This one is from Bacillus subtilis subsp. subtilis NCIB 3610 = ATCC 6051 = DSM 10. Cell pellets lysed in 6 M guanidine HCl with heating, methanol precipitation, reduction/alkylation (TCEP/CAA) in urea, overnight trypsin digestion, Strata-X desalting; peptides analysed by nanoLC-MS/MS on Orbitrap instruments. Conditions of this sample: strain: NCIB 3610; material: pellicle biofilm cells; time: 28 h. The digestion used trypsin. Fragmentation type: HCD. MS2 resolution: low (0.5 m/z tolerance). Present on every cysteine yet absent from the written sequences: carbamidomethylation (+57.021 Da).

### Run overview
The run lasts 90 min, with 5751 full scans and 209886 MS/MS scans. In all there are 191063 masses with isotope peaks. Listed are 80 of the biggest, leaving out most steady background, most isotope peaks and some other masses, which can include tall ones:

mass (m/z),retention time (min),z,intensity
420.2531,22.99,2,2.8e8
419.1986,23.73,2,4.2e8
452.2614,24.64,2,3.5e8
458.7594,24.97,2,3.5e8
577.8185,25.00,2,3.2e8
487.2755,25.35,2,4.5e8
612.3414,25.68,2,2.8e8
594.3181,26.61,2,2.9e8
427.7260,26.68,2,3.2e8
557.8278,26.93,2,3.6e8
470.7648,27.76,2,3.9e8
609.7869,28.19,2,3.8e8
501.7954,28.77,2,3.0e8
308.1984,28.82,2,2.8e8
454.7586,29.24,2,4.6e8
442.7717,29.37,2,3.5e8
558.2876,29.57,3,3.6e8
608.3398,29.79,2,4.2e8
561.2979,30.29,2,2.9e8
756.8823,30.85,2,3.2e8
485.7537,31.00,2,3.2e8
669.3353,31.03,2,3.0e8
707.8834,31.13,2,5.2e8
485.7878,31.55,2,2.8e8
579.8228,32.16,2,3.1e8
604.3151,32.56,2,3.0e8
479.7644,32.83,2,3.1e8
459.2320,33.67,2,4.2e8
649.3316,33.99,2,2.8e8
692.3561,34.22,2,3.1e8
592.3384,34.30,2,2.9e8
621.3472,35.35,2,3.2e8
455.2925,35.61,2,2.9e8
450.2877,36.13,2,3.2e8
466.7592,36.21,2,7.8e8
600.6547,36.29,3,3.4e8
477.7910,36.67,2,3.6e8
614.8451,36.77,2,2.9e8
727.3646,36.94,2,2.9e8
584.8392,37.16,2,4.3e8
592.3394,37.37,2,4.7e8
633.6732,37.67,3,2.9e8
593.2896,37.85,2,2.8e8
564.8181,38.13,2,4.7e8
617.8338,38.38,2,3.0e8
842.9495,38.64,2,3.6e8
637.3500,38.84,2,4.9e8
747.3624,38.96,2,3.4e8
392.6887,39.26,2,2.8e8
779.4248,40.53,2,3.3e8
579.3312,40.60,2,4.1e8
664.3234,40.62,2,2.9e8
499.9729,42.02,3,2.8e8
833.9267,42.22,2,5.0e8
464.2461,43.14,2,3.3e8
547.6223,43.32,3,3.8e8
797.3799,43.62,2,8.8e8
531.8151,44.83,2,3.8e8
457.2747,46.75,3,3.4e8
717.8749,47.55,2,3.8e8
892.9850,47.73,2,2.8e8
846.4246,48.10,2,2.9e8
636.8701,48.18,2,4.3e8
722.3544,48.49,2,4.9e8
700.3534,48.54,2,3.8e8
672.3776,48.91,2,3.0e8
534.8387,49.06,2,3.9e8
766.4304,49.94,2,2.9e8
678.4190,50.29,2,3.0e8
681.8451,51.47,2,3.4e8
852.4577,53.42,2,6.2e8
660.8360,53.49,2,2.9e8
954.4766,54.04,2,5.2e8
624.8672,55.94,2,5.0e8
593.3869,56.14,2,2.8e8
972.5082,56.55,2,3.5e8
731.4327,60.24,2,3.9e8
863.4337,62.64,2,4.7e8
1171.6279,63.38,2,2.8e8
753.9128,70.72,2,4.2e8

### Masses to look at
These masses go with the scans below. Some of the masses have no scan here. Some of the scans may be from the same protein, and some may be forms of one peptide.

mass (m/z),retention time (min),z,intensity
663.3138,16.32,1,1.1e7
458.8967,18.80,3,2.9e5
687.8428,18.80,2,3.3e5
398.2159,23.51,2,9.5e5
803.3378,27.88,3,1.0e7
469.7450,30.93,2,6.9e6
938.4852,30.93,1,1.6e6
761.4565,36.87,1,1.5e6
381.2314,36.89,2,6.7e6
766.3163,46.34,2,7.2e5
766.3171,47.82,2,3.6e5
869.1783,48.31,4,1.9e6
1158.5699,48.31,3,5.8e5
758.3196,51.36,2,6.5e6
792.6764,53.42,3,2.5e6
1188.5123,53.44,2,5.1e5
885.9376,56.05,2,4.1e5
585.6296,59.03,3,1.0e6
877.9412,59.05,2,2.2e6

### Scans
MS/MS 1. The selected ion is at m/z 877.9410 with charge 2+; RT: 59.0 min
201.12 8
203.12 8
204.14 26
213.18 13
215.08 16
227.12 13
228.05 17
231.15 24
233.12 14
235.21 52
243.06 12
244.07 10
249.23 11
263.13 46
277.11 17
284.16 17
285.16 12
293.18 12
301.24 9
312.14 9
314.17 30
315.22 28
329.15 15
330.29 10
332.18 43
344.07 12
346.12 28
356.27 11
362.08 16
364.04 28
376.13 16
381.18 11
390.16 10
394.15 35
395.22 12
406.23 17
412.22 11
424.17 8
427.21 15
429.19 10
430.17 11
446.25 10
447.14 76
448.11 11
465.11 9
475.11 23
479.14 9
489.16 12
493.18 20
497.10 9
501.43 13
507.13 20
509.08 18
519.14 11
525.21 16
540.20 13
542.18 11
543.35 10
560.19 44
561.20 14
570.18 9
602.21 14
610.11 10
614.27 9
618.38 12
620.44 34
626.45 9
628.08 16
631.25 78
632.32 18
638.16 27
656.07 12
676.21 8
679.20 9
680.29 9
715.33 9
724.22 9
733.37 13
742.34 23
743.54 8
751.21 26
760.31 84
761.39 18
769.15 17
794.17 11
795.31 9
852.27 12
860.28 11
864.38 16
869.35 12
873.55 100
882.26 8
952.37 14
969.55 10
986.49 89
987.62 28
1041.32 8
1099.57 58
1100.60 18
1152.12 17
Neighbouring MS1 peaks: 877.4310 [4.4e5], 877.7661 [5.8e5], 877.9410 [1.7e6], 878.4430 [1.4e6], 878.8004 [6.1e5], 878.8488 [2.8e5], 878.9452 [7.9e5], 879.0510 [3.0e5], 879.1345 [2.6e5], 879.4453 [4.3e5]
Peaks accounted for: 204.14 (y2) | 235.21 (a2) | 263.13 (b2) | 332.18 (y3) | 346.12 (b3-H2O) | 364.04 (b3) | 429.19 (y4-H2O) | 430.17 (y4-NH3) | 447.14 (y4) | 448.11 (y4 M+1) | 465.11 (a4) | 475.11 (b4-H2O) | 493.18 (b4) | 560.19 (y5) | 561.20 (y5 M+1) | 614.27 (y6-NH3) | 631.25 (y6) | 632.32 (y6 M+1) | 638.16 (b5-H2O) | 742.34 (y7-H2O) | 751.21 (b6-H2O) | 760.31 (y7) | 761.39 (y7 M+1) | 864.38 (b7-H2O) | 873.55 (y8) | 882.26 (b7) | 986.49 (y9) | 987.62 (y9 M+1) | 1099.57 (y10) | 1100.60 (y10 M+1)
Putative peptide: MMTEYLLLEAIDQGK
Estimated confidence: high
Competing matches: -

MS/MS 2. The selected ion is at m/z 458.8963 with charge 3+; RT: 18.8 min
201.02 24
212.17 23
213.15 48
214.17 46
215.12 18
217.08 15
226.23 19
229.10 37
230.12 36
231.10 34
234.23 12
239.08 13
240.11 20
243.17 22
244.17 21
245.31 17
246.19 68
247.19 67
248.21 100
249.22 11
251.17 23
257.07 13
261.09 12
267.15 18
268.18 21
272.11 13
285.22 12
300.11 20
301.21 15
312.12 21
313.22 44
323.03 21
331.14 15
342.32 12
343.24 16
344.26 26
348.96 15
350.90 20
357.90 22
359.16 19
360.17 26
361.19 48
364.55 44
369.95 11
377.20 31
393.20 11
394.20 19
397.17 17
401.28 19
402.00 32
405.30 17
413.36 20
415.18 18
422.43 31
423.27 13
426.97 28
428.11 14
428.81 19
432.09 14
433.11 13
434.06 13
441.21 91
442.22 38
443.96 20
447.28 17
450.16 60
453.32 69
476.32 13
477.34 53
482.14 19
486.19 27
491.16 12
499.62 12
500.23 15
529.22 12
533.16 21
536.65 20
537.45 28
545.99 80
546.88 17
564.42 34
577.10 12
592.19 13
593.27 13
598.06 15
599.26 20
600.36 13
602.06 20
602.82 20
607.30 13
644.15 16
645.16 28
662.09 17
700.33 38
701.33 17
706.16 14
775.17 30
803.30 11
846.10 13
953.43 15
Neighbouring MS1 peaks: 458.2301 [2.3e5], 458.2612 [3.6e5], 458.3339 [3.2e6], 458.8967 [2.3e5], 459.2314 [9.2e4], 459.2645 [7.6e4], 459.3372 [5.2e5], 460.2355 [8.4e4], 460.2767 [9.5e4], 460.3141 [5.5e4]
Peaks accounted for: 248.21 (y2) | 285.22 (b3) | 364.55 (y9+++) | 377.20 (y3) | 402.00 (y10+++) | 422.43 (b4) | 426.97 (y7++) | 453.32 (p-H2O+++) | 477.34 (y8++) | 545.99 (y9++) | 564.42 (b10++) | 953.43 (y8)
Putative peptide: GNLHTGRFDETK
Estimated confidence: high
Competing matches: -

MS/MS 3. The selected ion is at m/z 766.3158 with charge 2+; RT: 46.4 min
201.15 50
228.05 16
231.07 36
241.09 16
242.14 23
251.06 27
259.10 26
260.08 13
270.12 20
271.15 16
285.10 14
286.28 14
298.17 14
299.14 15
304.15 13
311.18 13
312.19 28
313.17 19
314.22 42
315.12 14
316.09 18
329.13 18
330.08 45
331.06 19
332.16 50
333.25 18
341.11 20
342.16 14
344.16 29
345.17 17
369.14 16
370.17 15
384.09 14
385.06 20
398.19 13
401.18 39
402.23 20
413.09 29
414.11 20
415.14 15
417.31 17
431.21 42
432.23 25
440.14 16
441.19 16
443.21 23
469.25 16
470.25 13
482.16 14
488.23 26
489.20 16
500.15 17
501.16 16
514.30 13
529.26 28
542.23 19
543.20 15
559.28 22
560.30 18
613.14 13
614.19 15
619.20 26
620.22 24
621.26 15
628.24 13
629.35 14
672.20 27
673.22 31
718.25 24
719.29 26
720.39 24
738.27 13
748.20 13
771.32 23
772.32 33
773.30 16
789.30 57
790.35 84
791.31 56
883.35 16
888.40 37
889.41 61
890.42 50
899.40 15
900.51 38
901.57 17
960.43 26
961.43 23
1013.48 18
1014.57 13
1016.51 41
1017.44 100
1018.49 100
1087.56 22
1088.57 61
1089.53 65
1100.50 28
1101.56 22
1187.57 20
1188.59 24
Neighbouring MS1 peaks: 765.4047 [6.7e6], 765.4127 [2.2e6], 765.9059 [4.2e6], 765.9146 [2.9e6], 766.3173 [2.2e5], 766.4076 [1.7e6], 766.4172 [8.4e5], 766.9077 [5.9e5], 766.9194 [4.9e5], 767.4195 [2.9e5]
Peaks accounted for: 888.40 (y7)
Putative peptide: M[Oxidation]FDYAFDNFSMK
Estimated confidence: medium
Competing matches: MFDYAFDNFSM[Oxidation]K [very low]
These differ only in where the modification sits.

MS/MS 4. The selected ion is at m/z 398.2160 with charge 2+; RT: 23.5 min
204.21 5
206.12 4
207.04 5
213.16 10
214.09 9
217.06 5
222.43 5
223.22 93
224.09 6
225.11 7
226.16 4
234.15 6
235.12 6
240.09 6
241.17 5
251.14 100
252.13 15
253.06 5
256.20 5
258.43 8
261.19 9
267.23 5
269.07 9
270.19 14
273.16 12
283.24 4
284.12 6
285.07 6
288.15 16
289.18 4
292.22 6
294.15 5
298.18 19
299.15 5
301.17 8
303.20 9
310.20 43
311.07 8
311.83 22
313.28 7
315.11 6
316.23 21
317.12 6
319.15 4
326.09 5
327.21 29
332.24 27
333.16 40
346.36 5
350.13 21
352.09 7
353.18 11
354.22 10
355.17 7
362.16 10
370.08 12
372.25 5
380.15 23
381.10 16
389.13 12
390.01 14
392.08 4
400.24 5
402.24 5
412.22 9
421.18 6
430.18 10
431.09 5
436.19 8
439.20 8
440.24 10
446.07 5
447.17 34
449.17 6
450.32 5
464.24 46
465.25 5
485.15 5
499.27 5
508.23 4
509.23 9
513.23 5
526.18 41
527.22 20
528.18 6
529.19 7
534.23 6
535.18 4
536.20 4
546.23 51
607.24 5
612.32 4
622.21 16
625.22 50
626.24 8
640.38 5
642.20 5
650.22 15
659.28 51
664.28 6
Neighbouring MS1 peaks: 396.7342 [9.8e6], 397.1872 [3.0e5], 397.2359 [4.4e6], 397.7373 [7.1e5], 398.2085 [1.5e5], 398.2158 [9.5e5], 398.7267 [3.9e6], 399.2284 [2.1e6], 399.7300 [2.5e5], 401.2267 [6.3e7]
Peaks accounted for: 270.19 (b3) | 310.20 (y2) | 389.13 (p-H2O++) | 439.20 (y3) | 526.18 (y4) | 625.22 (y5) | 626.24 (y5 M+1)
Putative peptide: GLVSEYK
Estimated confidence: medium
Competing matches: -

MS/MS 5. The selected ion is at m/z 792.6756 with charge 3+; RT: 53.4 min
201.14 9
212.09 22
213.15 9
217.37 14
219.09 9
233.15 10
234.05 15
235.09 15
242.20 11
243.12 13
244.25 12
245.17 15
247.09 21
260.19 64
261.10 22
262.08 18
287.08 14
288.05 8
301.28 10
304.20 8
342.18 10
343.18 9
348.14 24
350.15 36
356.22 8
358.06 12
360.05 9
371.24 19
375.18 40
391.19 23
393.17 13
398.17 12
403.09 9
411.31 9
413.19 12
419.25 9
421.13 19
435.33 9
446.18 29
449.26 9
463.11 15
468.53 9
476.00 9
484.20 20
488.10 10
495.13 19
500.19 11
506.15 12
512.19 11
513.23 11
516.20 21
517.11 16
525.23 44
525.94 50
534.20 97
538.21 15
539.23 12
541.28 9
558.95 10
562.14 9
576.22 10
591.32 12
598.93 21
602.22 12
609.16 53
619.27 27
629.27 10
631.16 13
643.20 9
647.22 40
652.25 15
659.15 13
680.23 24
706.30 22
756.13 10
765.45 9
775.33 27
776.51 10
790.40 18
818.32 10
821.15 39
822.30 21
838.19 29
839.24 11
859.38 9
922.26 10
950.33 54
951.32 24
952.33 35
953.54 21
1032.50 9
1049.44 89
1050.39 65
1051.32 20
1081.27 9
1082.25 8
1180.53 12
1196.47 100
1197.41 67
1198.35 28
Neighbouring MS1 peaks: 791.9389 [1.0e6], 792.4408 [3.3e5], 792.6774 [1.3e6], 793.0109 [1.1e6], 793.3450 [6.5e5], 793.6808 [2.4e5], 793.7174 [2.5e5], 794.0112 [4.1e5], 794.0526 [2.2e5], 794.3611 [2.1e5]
Peaks accounted for: 243.12 (y2-NH3) | 260.19 (y2) | 304.20 (b2) | 391.19 (y3) | 411.31 (b7++) | 525.23 (y8++) | 538.21 (y4) | 541.28 (b9++) | 598.93 (b10++) | 652.25 (y5) | 706.30 (b6) | 821.15 (b7) | 822.30 (b7 M+1) | 950.33 (b8) | 951.32 (b8 M+1) | 952.33 (y7) | 1032.50 (y8-NH3) | 1049.44 (y8) | 1050.39 (y8 M+1) | 1180.53 (y9) | 1196.47 (b10) | 1197.41 (b10 M+1)
Putative peptide: FREGTDDEMDMPNWNFMLK
Estimated confidence: high
Competing matches: -

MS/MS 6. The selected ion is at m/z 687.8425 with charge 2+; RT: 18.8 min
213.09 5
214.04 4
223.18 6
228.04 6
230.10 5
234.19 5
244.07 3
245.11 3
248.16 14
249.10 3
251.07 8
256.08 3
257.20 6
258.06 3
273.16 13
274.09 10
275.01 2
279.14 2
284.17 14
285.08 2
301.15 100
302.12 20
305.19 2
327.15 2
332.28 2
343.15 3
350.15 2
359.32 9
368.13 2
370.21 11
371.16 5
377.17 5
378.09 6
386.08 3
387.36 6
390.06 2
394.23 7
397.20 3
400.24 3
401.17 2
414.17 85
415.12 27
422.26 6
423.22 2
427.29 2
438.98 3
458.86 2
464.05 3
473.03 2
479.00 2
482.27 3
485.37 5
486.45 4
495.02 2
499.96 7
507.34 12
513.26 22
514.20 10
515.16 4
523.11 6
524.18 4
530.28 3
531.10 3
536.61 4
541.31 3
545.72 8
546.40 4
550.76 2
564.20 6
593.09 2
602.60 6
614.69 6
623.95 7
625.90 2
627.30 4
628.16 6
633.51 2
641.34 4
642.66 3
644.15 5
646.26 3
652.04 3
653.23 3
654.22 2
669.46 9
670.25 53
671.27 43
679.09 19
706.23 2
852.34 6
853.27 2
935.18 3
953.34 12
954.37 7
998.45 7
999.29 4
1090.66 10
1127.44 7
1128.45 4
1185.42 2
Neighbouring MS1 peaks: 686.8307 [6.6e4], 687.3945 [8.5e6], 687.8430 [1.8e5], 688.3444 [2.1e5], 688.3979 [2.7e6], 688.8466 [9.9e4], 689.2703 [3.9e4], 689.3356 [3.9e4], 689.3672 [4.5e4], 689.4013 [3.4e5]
Same neutral mass as scan 2, in a different charge state and at about the same time. Shared peaks include that scan's b4, y2, y3, y8 and y9++.
Peaks accounted for: 230.10 (y2-H2O) | 248.16 (y2) | 257.20 (a3) | 377.17 (y3) | 394.23 (a4) | 422.26 (b4) | 423.22 (b4 M+1) | 523.11 (b5) | 545.72 (y9++) | 679.09 (p-H2O++) | 852.34 (y7) | 853.27 (y7 M+1) | 953.34 (y8) | 954.37 (y8 M+1) | 998.45 (b9) | 999.29 (b9 M+1) | 1090.66 (y9) | 1127.44 (b10) | 1128.45 (b10 M+1)
Putative peptide: GNLHTGRFDETK
Estimated confidence: fairly high
Competing matches: -

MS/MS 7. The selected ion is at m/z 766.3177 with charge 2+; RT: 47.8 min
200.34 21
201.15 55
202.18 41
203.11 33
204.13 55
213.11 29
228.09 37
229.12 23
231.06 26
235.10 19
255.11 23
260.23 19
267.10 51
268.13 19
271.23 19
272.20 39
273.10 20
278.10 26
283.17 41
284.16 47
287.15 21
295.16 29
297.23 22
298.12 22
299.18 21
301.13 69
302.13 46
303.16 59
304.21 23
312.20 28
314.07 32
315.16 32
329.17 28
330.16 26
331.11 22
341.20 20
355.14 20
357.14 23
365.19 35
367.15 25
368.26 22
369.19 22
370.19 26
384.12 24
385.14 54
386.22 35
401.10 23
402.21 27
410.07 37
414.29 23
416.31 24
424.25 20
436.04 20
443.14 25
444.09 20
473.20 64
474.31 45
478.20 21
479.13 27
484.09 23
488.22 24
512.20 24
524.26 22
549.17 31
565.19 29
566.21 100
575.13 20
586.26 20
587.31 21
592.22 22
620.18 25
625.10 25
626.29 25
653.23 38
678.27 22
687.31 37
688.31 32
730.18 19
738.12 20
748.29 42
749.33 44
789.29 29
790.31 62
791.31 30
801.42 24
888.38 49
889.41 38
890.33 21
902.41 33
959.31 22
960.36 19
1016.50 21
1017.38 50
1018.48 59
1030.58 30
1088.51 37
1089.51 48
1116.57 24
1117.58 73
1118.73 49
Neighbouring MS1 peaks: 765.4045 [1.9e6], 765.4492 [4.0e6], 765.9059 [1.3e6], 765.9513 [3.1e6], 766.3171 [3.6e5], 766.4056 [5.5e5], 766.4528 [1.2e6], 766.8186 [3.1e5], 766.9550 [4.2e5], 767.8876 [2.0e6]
Peaks accounted for: 260.23 (y2-H2O) | 267.10 (a2) | 278.10 (y2) | 295.16 (b2) | 365.19 (y3) | 410.07 (b3) | 512.20 (y4) | 888.38 (y7) | 959.31 (y8)
Putative peptide: M[Oxidation]FDYAFDNFSMK
Estimated confidence: fairly high
Competing matches: -

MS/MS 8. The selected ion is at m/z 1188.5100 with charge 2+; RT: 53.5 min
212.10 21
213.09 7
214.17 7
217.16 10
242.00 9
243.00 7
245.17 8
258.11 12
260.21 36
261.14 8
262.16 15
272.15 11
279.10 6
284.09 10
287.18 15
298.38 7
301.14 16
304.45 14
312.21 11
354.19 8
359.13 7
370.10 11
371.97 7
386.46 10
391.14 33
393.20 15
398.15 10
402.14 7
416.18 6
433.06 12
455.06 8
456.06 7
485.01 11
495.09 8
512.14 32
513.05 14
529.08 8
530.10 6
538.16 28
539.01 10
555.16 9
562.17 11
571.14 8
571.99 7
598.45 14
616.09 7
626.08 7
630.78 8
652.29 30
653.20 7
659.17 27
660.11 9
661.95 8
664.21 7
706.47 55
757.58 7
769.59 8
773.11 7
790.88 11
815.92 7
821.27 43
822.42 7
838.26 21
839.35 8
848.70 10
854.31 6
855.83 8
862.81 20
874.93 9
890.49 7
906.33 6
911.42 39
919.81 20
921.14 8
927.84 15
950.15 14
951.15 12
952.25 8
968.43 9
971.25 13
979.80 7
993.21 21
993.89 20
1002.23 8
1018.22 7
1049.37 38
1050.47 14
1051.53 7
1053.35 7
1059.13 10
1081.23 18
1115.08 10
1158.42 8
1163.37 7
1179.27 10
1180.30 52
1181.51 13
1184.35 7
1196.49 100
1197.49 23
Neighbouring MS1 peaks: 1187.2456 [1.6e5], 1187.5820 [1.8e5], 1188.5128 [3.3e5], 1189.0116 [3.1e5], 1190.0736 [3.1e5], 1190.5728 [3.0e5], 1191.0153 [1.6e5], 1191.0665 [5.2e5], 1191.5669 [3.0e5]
The same neutral mass as scan 5, in a different charge state and at about the same time. Shared peaks include scan 5's b8, b10, y2, y3, y4, y5, y8 and y9.
Peaks accounted for: 260.21 (y2) | 287.18 (b2-NH3) | 391.14 (y3) | 416.18 (b3-NH3) | 433.06 (b3) | 538.16 (y4) | 539.01 (y4 M+1) | 652.29 (y5) | 653.20 (y5 M+1) | 706.47 (b6) | 821.27 (b7) | 822.42 (b7 M+1) | 838.26 (y6) | 839.35 (y6 M+1) | 950.15 (b8) | 1049.37 (y8) | 1050.47 (y8 M+1) | 1053.35 (a9) | 1081.23 (b9) | 1115.08 (y18++) | 1163.37 (y9-NH3) | 1180.30 (y9) | 1196.49 (b10) | 1197.49 (b10 M+1)
Putative peptide: FREGTDDEMDMPNWNFMLK
Estimated confidence: high
Competing matches: -

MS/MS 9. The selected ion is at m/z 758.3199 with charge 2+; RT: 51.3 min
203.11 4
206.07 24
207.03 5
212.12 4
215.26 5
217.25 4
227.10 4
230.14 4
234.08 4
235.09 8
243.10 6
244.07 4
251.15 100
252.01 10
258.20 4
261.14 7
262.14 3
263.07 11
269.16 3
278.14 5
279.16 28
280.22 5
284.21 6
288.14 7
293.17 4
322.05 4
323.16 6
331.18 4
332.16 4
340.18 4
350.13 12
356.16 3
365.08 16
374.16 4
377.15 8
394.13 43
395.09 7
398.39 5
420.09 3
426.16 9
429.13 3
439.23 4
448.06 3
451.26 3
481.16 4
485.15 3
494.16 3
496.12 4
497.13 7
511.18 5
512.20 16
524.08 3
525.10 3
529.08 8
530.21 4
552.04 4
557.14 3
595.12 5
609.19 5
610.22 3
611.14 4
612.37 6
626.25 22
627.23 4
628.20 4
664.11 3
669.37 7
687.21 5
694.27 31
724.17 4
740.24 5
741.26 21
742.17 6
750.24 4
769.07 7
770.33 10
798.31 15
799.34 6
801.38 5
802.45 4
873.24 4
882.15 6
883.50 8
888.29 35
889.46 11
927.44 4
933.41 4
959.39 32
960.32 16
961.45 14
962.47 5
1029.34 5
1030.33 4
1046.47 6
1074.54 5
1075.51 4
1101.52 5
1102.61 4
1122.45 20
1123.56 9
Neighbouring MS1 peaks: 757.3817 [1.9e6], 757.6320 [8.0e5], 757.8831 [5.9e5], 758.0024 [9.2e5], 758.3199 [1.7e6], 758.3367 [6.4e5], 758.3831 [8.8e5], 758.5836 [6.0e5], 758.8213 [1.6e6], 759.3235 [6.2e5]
Against scan 7, the neutral mass is about 16.00 Da lighter. Recurring here: scan 7's y2, y3, y4, y7 and y8. Moved by the same mass: that scan's b2 to 279.16, b3 to 394.13.
Peaks accounted for: 251.15 (a2) | 278.14 (y2) | 279.16 (b2) | 365.08 (y3) | 394.13 (b3) | 395.09 (b3 M+1) | 494.16 (y4-H2O) | 512.20 (y4) | 529.08 (a4) | 557.14 (b4) | 609.19 (y5-NH3) | 626.25 (y5) | 627.23 (y5 M+1) | 628.20 (b5) | 741.26 (y6) | 742.17 (y6 M+1) | 888.29 (y7) | 889.46 (y7 M+1) | 959.39 (y8) | 960.32 (y8 M+1) | 1122.45 (y9) | 1123.56 (y9 M+1)
Putative peptide: MFDYAFDNFSMK
Estimated confidence: high
Competing matches: -

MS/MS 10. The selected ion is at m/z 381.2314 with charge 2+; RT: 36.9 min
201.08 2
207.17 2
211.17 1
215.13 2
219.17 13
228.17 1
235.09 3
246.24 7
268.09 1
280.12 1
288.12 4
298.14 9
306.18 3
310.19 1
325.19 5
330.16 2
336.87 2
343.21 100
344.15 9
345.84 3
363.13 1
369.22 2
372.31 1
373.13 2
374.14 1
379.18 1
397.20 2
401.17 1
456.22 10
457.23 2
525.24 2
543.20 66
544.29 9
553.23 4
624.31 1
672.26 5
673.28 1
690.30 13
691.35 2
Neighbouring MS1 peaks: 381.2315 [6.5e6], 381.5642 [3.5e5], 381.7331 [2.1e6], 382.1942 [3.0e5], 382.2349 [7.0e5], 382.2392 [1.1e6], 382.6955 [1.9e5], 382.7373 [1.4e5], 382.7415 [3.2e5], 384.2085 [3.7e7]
Peaks accounted for: 201.08 (b2-H2O) | 219.17 (b2) | 246.24 (y2) | 288.12 (b3-H2O) | 306.18 (b3) | 325.19 (y3-H2O) | 343.21 (y3) | 345.84 (y6++) | 456.22 (y4) | 457.23 (y4 M+1) | 543.20 (y5) | 544.29 (y5 M+1) | 672.26 (y6-H2O) | 673.28 (y6-H2O M+1) | 690.30 (y6) | 691.35 (y6 M+1)
Putative peptide: AFSLPVK
Estimated confidence: high
Competing matches: -

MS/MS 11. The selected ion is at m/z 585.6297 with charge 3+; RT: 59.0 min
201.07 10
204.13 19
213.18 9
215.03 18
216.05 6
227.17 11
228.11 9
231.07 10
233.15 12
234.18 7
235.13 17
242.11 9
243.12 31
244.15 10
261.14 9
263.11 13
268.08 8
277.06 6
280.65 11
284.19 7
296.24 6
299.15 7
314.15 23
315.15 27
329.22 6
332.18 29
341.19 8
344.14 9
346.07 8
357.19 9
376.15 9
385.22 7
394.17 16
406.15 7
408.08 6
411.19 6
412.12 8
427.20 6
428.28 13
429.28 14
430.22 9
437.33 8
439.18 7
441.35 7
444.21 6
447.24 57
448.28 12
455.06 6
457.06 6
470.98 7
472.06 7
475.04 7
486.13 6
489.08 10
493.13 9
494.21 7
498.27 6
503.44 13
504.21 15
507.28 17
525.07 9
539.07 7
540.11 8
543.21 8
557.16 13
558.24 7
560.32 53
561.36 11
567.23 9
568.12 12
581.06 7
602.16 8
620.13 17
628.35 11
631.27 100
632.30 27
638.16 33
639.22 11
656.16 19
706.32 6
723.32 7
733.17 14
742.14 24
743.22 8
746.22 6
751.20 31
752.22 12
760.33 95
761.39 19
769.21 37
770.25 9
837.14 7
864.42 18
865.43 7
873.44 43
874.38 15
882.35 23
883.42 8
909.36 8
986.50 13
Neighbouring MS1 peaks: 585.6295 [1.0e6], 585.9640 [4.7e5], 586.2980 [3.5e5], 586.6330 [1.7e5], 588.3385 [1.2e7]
Same neutral mass as scan 1, at another charge and at about the same time. The peaks in common include scan 1's y2, y3, y4, y5, y6, y7, y8 and y9.
Peaks accounted for: 204.13 (y2) | 235.13 (a2) | 263.11 (b2) | 280.65 (y5++) | 314.15 (y3-H2O) | 315.15 (y3-NH3) | 332.18 (y3) | 346.07 (b3-H2O) | 437.33 (y8++) | 447.24 (y4) | 448.28 (y4 M+1) | 493.13 (b4) | 498.27 (b8++) | 543.21 (y5-NH3) | 560.32 (y5) | 561.36 (y5 M+1) | 631.27 (y6) | 632.30 (y6 M+1) | 638.16 (b5-H2O) | 639.22 (b5-H2O M+1) | 656.16 (b5) | 751.20 (b6-H2O) | 752.22 (b6-H2O M+1) | 760.33 (y7) | 761.39 (y7 M+1) | 769.21 (b6) | 770.25 (b6 M+1) | 873.44 (y8) | 874.38 (y8 M+1) | 882.35 (b7) | 883.42 (b7 M+1) | 986.50 (y9)
Putative peptide: MMTEYLLLEAIDQGK
Estimated confidence: high
Competing matches: -

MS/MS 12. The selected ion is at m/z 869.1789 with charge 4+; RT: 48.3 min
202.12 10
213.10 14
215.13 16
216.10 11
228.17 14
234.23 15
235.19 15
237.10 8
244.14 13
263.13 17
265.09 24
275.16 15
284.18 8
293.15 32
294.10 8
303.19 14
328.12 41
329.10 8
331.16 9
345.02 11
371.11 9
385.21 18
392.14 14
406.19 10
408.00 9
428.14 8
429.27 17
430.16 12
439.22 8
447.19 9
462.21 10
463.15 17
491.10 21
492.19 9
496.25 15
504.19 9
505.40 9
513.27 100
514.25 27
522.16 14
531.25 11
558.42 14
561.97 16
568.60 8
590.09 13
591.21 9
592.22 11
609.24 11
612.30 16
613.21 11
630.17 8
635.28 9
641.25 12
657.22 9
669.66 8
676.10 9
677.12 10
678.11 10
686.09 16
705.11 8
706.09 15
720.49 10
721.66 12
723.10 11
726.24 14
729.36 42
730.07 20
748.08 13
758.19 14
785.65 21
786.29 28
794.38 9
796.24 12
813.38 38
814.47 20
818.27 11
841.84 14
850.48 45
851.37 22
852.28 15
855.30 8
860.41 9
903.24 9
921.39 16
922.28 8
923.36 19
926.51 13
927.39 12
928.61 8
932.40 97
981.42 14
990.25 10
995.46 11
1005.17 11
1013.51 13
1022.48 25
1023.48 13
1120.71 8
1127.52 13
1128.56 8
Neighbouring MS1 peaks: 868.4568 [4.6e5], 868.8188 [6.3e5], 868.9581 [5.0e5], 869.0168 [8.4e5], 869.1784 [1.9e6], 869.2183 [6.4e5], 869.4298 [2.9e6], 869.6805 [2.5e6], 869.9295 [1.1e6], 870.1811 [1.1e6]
Peaks accounted for: 228.17 (b2) | 303.19 (y2) | 513.27 (y4) | 514.25 (y4 M+1) | 612.30 (y5) | 657.22 (b5) | 726.24 (y6) | 729.36 (y13++) | 758.19 (b6) | 813.38 (y7) | 814.47 (y7 M+1) | 850.48 (y15++) | 921.39 (b7) | 922.28 (b7 M+1) | 926.51 (y8) | 932.40 (y16++) | 981.42 (y17++) | 1013.51 (y9) | 1022.48 (b8) | 1023.48 (b8 M+1) | 1120.71 (y19++) | 1127.52 (y10) | 1128.56 (y10 M+1)
Putative peptide: VKWDQTYTPDDYVYEISQDNSLSNVPLRK
Estimated confidence: high
Competing matches: -

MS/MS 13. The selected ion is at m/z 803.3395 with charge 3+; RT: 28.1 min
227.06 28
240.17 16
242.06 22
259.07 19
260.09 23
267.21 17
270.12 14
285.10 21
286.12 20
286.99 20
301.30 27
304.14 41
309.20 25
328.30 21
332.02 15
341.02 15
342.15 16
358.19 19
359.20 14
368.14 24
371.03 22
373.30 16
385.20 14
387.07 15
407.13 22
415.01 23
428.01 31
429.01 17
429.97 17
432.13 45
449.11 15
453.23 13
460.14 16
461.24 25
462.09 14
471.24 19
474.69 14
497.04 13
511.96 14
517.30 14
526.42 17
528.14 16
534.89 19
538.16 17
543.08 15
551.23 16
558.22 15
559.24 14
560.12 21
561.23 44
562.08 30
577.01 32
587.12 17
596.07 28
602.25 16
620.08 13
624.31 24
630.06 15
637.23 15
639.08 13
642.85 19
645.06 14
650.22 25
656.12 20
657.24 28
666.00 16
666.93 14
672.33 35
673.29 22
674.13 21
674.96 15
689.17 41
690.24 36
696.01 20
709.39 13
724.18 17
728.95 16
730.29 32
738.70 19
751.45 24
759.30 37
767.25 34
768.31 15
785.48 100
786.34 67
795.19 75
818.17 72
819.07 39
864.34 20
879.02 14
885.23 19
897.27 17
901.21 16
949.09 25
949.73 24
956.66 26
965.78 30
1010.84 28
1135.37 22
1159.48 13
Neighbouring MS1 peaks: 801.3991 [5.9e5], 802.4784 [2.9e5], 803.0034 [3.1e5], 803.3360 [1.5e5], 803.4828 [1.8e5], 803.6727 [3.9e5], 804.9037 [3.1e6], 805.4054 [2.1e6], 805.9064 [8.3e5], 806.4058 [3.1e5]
Peaks accounted for: 304.14 (y2) | 432.13 (y3) | 538.16 (b5) | 561.23 (y4) | 689.17 (y5) | 724.18 (b7) | 730.29 (b13++) | 795.19 (b8 or b14++) | 818.17 (y6) | 819.07 (y6 M+1) | 864.34 (b9-H2O) | 1135.37 (y8)
Putative peptide: IGETHEGASQM[Oxidation]DWMEQEQER with an M+1 precursor
Estimated confidence: medium
Competing matches: -

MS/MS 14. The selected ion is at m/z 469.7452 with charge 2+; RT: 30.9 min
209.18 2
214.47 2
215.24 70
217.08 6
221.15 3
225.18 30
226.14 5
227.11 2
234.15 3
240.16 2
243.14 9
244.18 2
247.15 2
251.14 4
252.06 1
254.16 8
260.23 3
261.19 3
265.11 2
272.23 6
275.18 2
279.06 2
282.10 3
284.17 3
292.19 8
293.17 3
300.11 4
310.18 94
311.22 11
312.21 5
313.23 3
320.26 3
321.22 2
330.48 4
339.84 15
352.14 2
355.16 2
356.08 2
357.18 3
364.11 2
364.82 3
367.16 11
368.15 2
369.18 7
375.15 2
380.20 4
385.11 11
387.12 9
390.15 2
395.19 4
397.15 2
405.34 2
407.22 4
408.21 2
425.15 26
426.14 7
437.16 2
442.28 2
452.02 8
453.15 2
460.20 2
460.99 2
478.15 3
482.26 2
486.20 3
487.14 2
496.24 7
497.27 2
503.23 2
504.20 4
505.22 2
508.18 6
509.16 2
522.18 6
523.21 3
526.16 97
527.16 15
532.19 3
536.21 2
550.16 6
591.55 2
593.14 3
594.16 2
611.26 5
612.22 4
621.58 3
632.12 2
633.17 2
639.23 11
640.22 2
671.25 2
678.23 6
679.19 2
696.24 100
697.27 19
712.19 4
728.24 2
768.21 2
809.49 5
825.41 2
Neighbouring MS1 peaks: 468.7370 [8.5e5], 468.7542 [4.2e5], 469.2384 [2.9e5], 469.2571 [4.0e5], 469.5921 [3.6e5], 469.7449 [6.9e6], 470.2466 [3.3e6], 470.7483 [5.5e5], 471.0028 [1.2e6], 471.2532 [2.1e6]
Peaks accounted for: 215.24 (a2) | 225.18 (b2-H2O) | 243.14 (b2) | 282.10 (b3-H2O) | 292.19 (y2-H2O) | 300.11 (b3) | 310.18 (y2) | 339.84 (y6-H2O++) | 395.19 (b4-H2O) | 425.15 (y3) | 426.14 (y3 M+1) | 496.24 (b5-H2O) | 497.27 (b5-H2O M+1) | 508.18 (y4-H2O) | 526.16 (y4) | 527.16 (y4 M+1) | 611.26 (b6-H2O) | 639.23 (y5) | 640.22 (y5 M+1) | 696.24 (y6) | 697.27 (y6 M+1)
Putative peptide: ELGLTDYK
Estimated confidence: high
Competing matches: -

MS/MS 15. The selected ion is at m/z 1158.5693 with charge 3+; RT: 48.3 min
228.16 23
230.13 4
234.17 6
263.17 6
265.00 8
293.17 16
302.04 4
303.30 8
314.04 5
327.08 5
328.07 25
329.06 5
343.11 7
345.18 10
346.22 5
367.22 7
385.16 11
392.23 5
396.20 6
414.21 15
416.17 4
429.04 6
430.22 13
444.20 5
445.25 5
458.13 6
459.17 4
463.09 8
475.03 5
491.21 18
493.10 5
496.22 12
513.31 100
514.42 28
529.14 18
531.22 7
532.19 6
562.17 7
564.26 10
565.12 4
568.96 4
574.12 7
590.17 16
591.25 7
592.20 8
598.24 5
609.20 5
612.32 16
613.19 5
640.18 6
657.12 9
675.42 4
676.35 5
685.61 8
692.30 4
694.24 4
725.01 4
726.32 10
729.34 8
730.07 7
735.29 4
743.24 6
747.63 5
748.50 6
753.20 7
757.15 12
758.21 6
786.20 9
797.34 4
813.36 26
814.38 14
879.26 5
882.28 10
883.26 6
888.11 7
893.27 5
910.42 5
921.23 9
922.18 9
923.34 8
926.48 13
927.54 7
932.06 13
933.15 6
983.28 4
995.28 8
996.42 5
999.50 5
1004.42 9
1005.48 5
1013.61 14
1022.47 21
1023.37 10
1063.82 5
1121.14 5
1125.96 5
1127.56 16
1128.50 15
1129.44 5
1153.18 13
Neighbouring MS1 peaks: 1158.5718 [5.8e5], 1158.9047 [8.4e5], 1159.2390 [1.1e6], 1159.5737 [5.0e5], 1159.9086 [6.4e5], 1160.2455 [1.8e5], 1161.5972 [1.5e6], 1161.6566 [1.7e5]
Same neutral mass as scan 12, in a different charge state and at about the same time. Recurring here: that scan's y4, y5, y6, y7, y8, y9, y10 and y16++.
Peaks accounted for: 228.16 (b2) | 396.20 (b3-H2O) | 414.21 (b3) | 416.17 (y3) | 496.22 (y4-NH3) | 513.31 (y4) | 514.42 (y4 M+1) | 529.14 (b4) | 564.26 (y10++) | 612.32 (y5) | 613.19 (y5 M+1) | 657.12 (b5) | 726.32 (y6) | 757.15 (b12++) | 786.20 (y14++) | 813.36 (y7) | 814.38 (y7 M+1) | 921.23 (b7) | 926.48 (y8) | 927.54 (y8 M+1) | 932.06 (y16++) | 1004.42 (b8-H2O) | 1013.61 (y9) | 1022.47 (b8) | 1023.37 (b8 M+1) | 1127.56 (y10)
Putative peptide: VKWDQTYTPDDYVYEISQDNSLSNVPLRK
Estimated confidence: high
Competing matches: -

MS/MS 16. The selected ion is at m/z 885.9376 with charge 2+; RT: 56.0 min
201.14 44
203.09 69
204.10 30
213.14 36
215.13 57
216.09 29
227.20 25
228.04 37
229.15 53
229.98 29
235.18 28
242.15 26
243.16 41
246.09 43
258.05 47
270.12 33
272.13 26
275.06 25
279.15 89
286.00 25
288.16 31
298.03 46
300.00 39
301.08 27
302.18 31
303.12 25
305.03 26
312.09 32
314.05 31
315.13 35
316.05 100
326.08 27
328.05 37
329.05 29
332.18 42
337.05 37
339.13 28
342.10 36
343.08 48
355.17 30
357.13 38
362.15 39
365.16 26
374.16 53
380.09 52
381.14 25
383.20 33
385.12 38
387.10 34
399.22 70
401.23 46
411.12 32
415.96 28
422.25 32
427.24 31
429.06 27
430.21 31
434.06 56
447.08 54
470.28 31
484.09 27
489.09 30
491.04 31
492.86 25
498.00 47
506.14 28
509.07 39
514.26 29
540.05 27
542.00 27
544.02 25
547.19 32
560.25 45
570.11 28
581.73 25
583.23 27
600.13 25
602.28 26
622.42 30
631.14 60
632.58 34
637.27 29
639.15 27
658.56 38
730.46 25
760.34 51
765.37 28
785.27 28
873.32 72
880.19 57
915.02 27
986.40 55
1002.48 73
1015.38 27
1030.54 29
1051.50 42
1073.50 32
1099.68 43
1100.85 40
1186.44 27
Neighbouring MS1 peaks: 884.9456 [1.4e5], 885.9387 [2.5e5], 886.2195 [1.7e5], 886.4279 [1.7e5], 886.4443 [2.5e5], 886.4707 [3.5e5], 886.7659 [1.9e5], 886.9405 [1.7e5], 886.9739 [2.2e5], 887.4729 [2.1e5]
Compared with scan 1, this peptide measures about 15.99 Da heavier. The peaks in common include that scan's y3, y4, y5, y6, y7, y8, y9 and y10. Moved by the same mass: that scan's b2 to 279.15, b3 to 380.09, b4 to 509.07.
Peaks accounted for: 279.15 (b2) | 332.18 (y3) | 380.09 (b3) | 429.06 (y4-H2O) | 447.08 (y4) | 509.07 (b4) | 560.25 (y5) | 631.14 (y6) | 760.34 (y7) | 785.27 (b6) | 873.32 (y8) | 986.40 (y9) | 1099.68 (y10)
Putative peptide: M[Oxidation]MTEYLLLEAIDQGK
Estimated confidence: low
Competing matches: MM[Oxidation]TEYLLLEAIDQGK [very low]
These differ only in where the modification sits.

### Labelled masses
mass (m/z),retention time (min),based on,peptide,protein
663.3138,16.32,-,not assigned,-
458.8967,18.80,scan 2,GNLHTGRFDETK,dacA
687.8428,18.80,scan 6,GNLHTGRFDETK,dacA
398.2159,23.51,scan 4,GLVSEYK (uncertain),"dacA, if the peptide is right"
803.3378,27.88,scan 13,IGETHEGASQM[Oxidation]DWMEQEQER with an M+1 precursor (uncertain),"fusA, if the peptide is right"
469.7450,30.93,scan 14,ELGLTDYK,dacA
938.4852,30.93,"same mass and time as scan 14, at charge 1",ELGLTDYK,dacA
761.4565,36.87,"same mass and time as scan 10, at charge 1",AFSLPVK,dacA
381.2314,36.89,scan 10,AFSLPVK,dacA
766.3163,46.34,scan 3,M[Oxidation]FDYAFDNFSMK (site uncertain),dacA
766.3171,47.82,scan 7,M[Oxidation]FDYAFDNFSMK,dacA
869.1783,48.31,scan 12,VKWDQTYTPDDYVYEISQDNSLSNVPLRK,dacA
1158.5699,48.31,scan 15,VKWDQTYTPDDYVYEISQDNSLSNVPLRK,dacA
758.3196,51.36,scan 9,MFDYAFDNFSMK,dacA
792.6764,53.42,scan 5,FREGTDDEMDMPNWNFMLK,dacA
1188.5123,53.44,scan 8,FREGTDDEMDMPNWNFMLK,dacA
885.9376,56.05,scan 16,M[Oxidation]MTEYLLLEAIDQGK (site uncertain),dacA
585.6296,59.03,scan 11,MMTEYLLLEAIDQGK,dacA
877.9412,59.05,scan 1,MMTEYLLLEAIDQGK,dacA

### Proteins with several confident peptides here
- Scans 1, 2, 3, 5, 6, 7, 8, 9, 10, 11, 12, 14, 15 and 16: 7 peptides of D-alanyl-D-alanine carboxypeptidase DacA (dacA, P08750). These scans cover residues 71-114, 160-167, 225-243, 289-300, 302-313 and 345-351 of its 443 residues. Scan 4 may belong here too.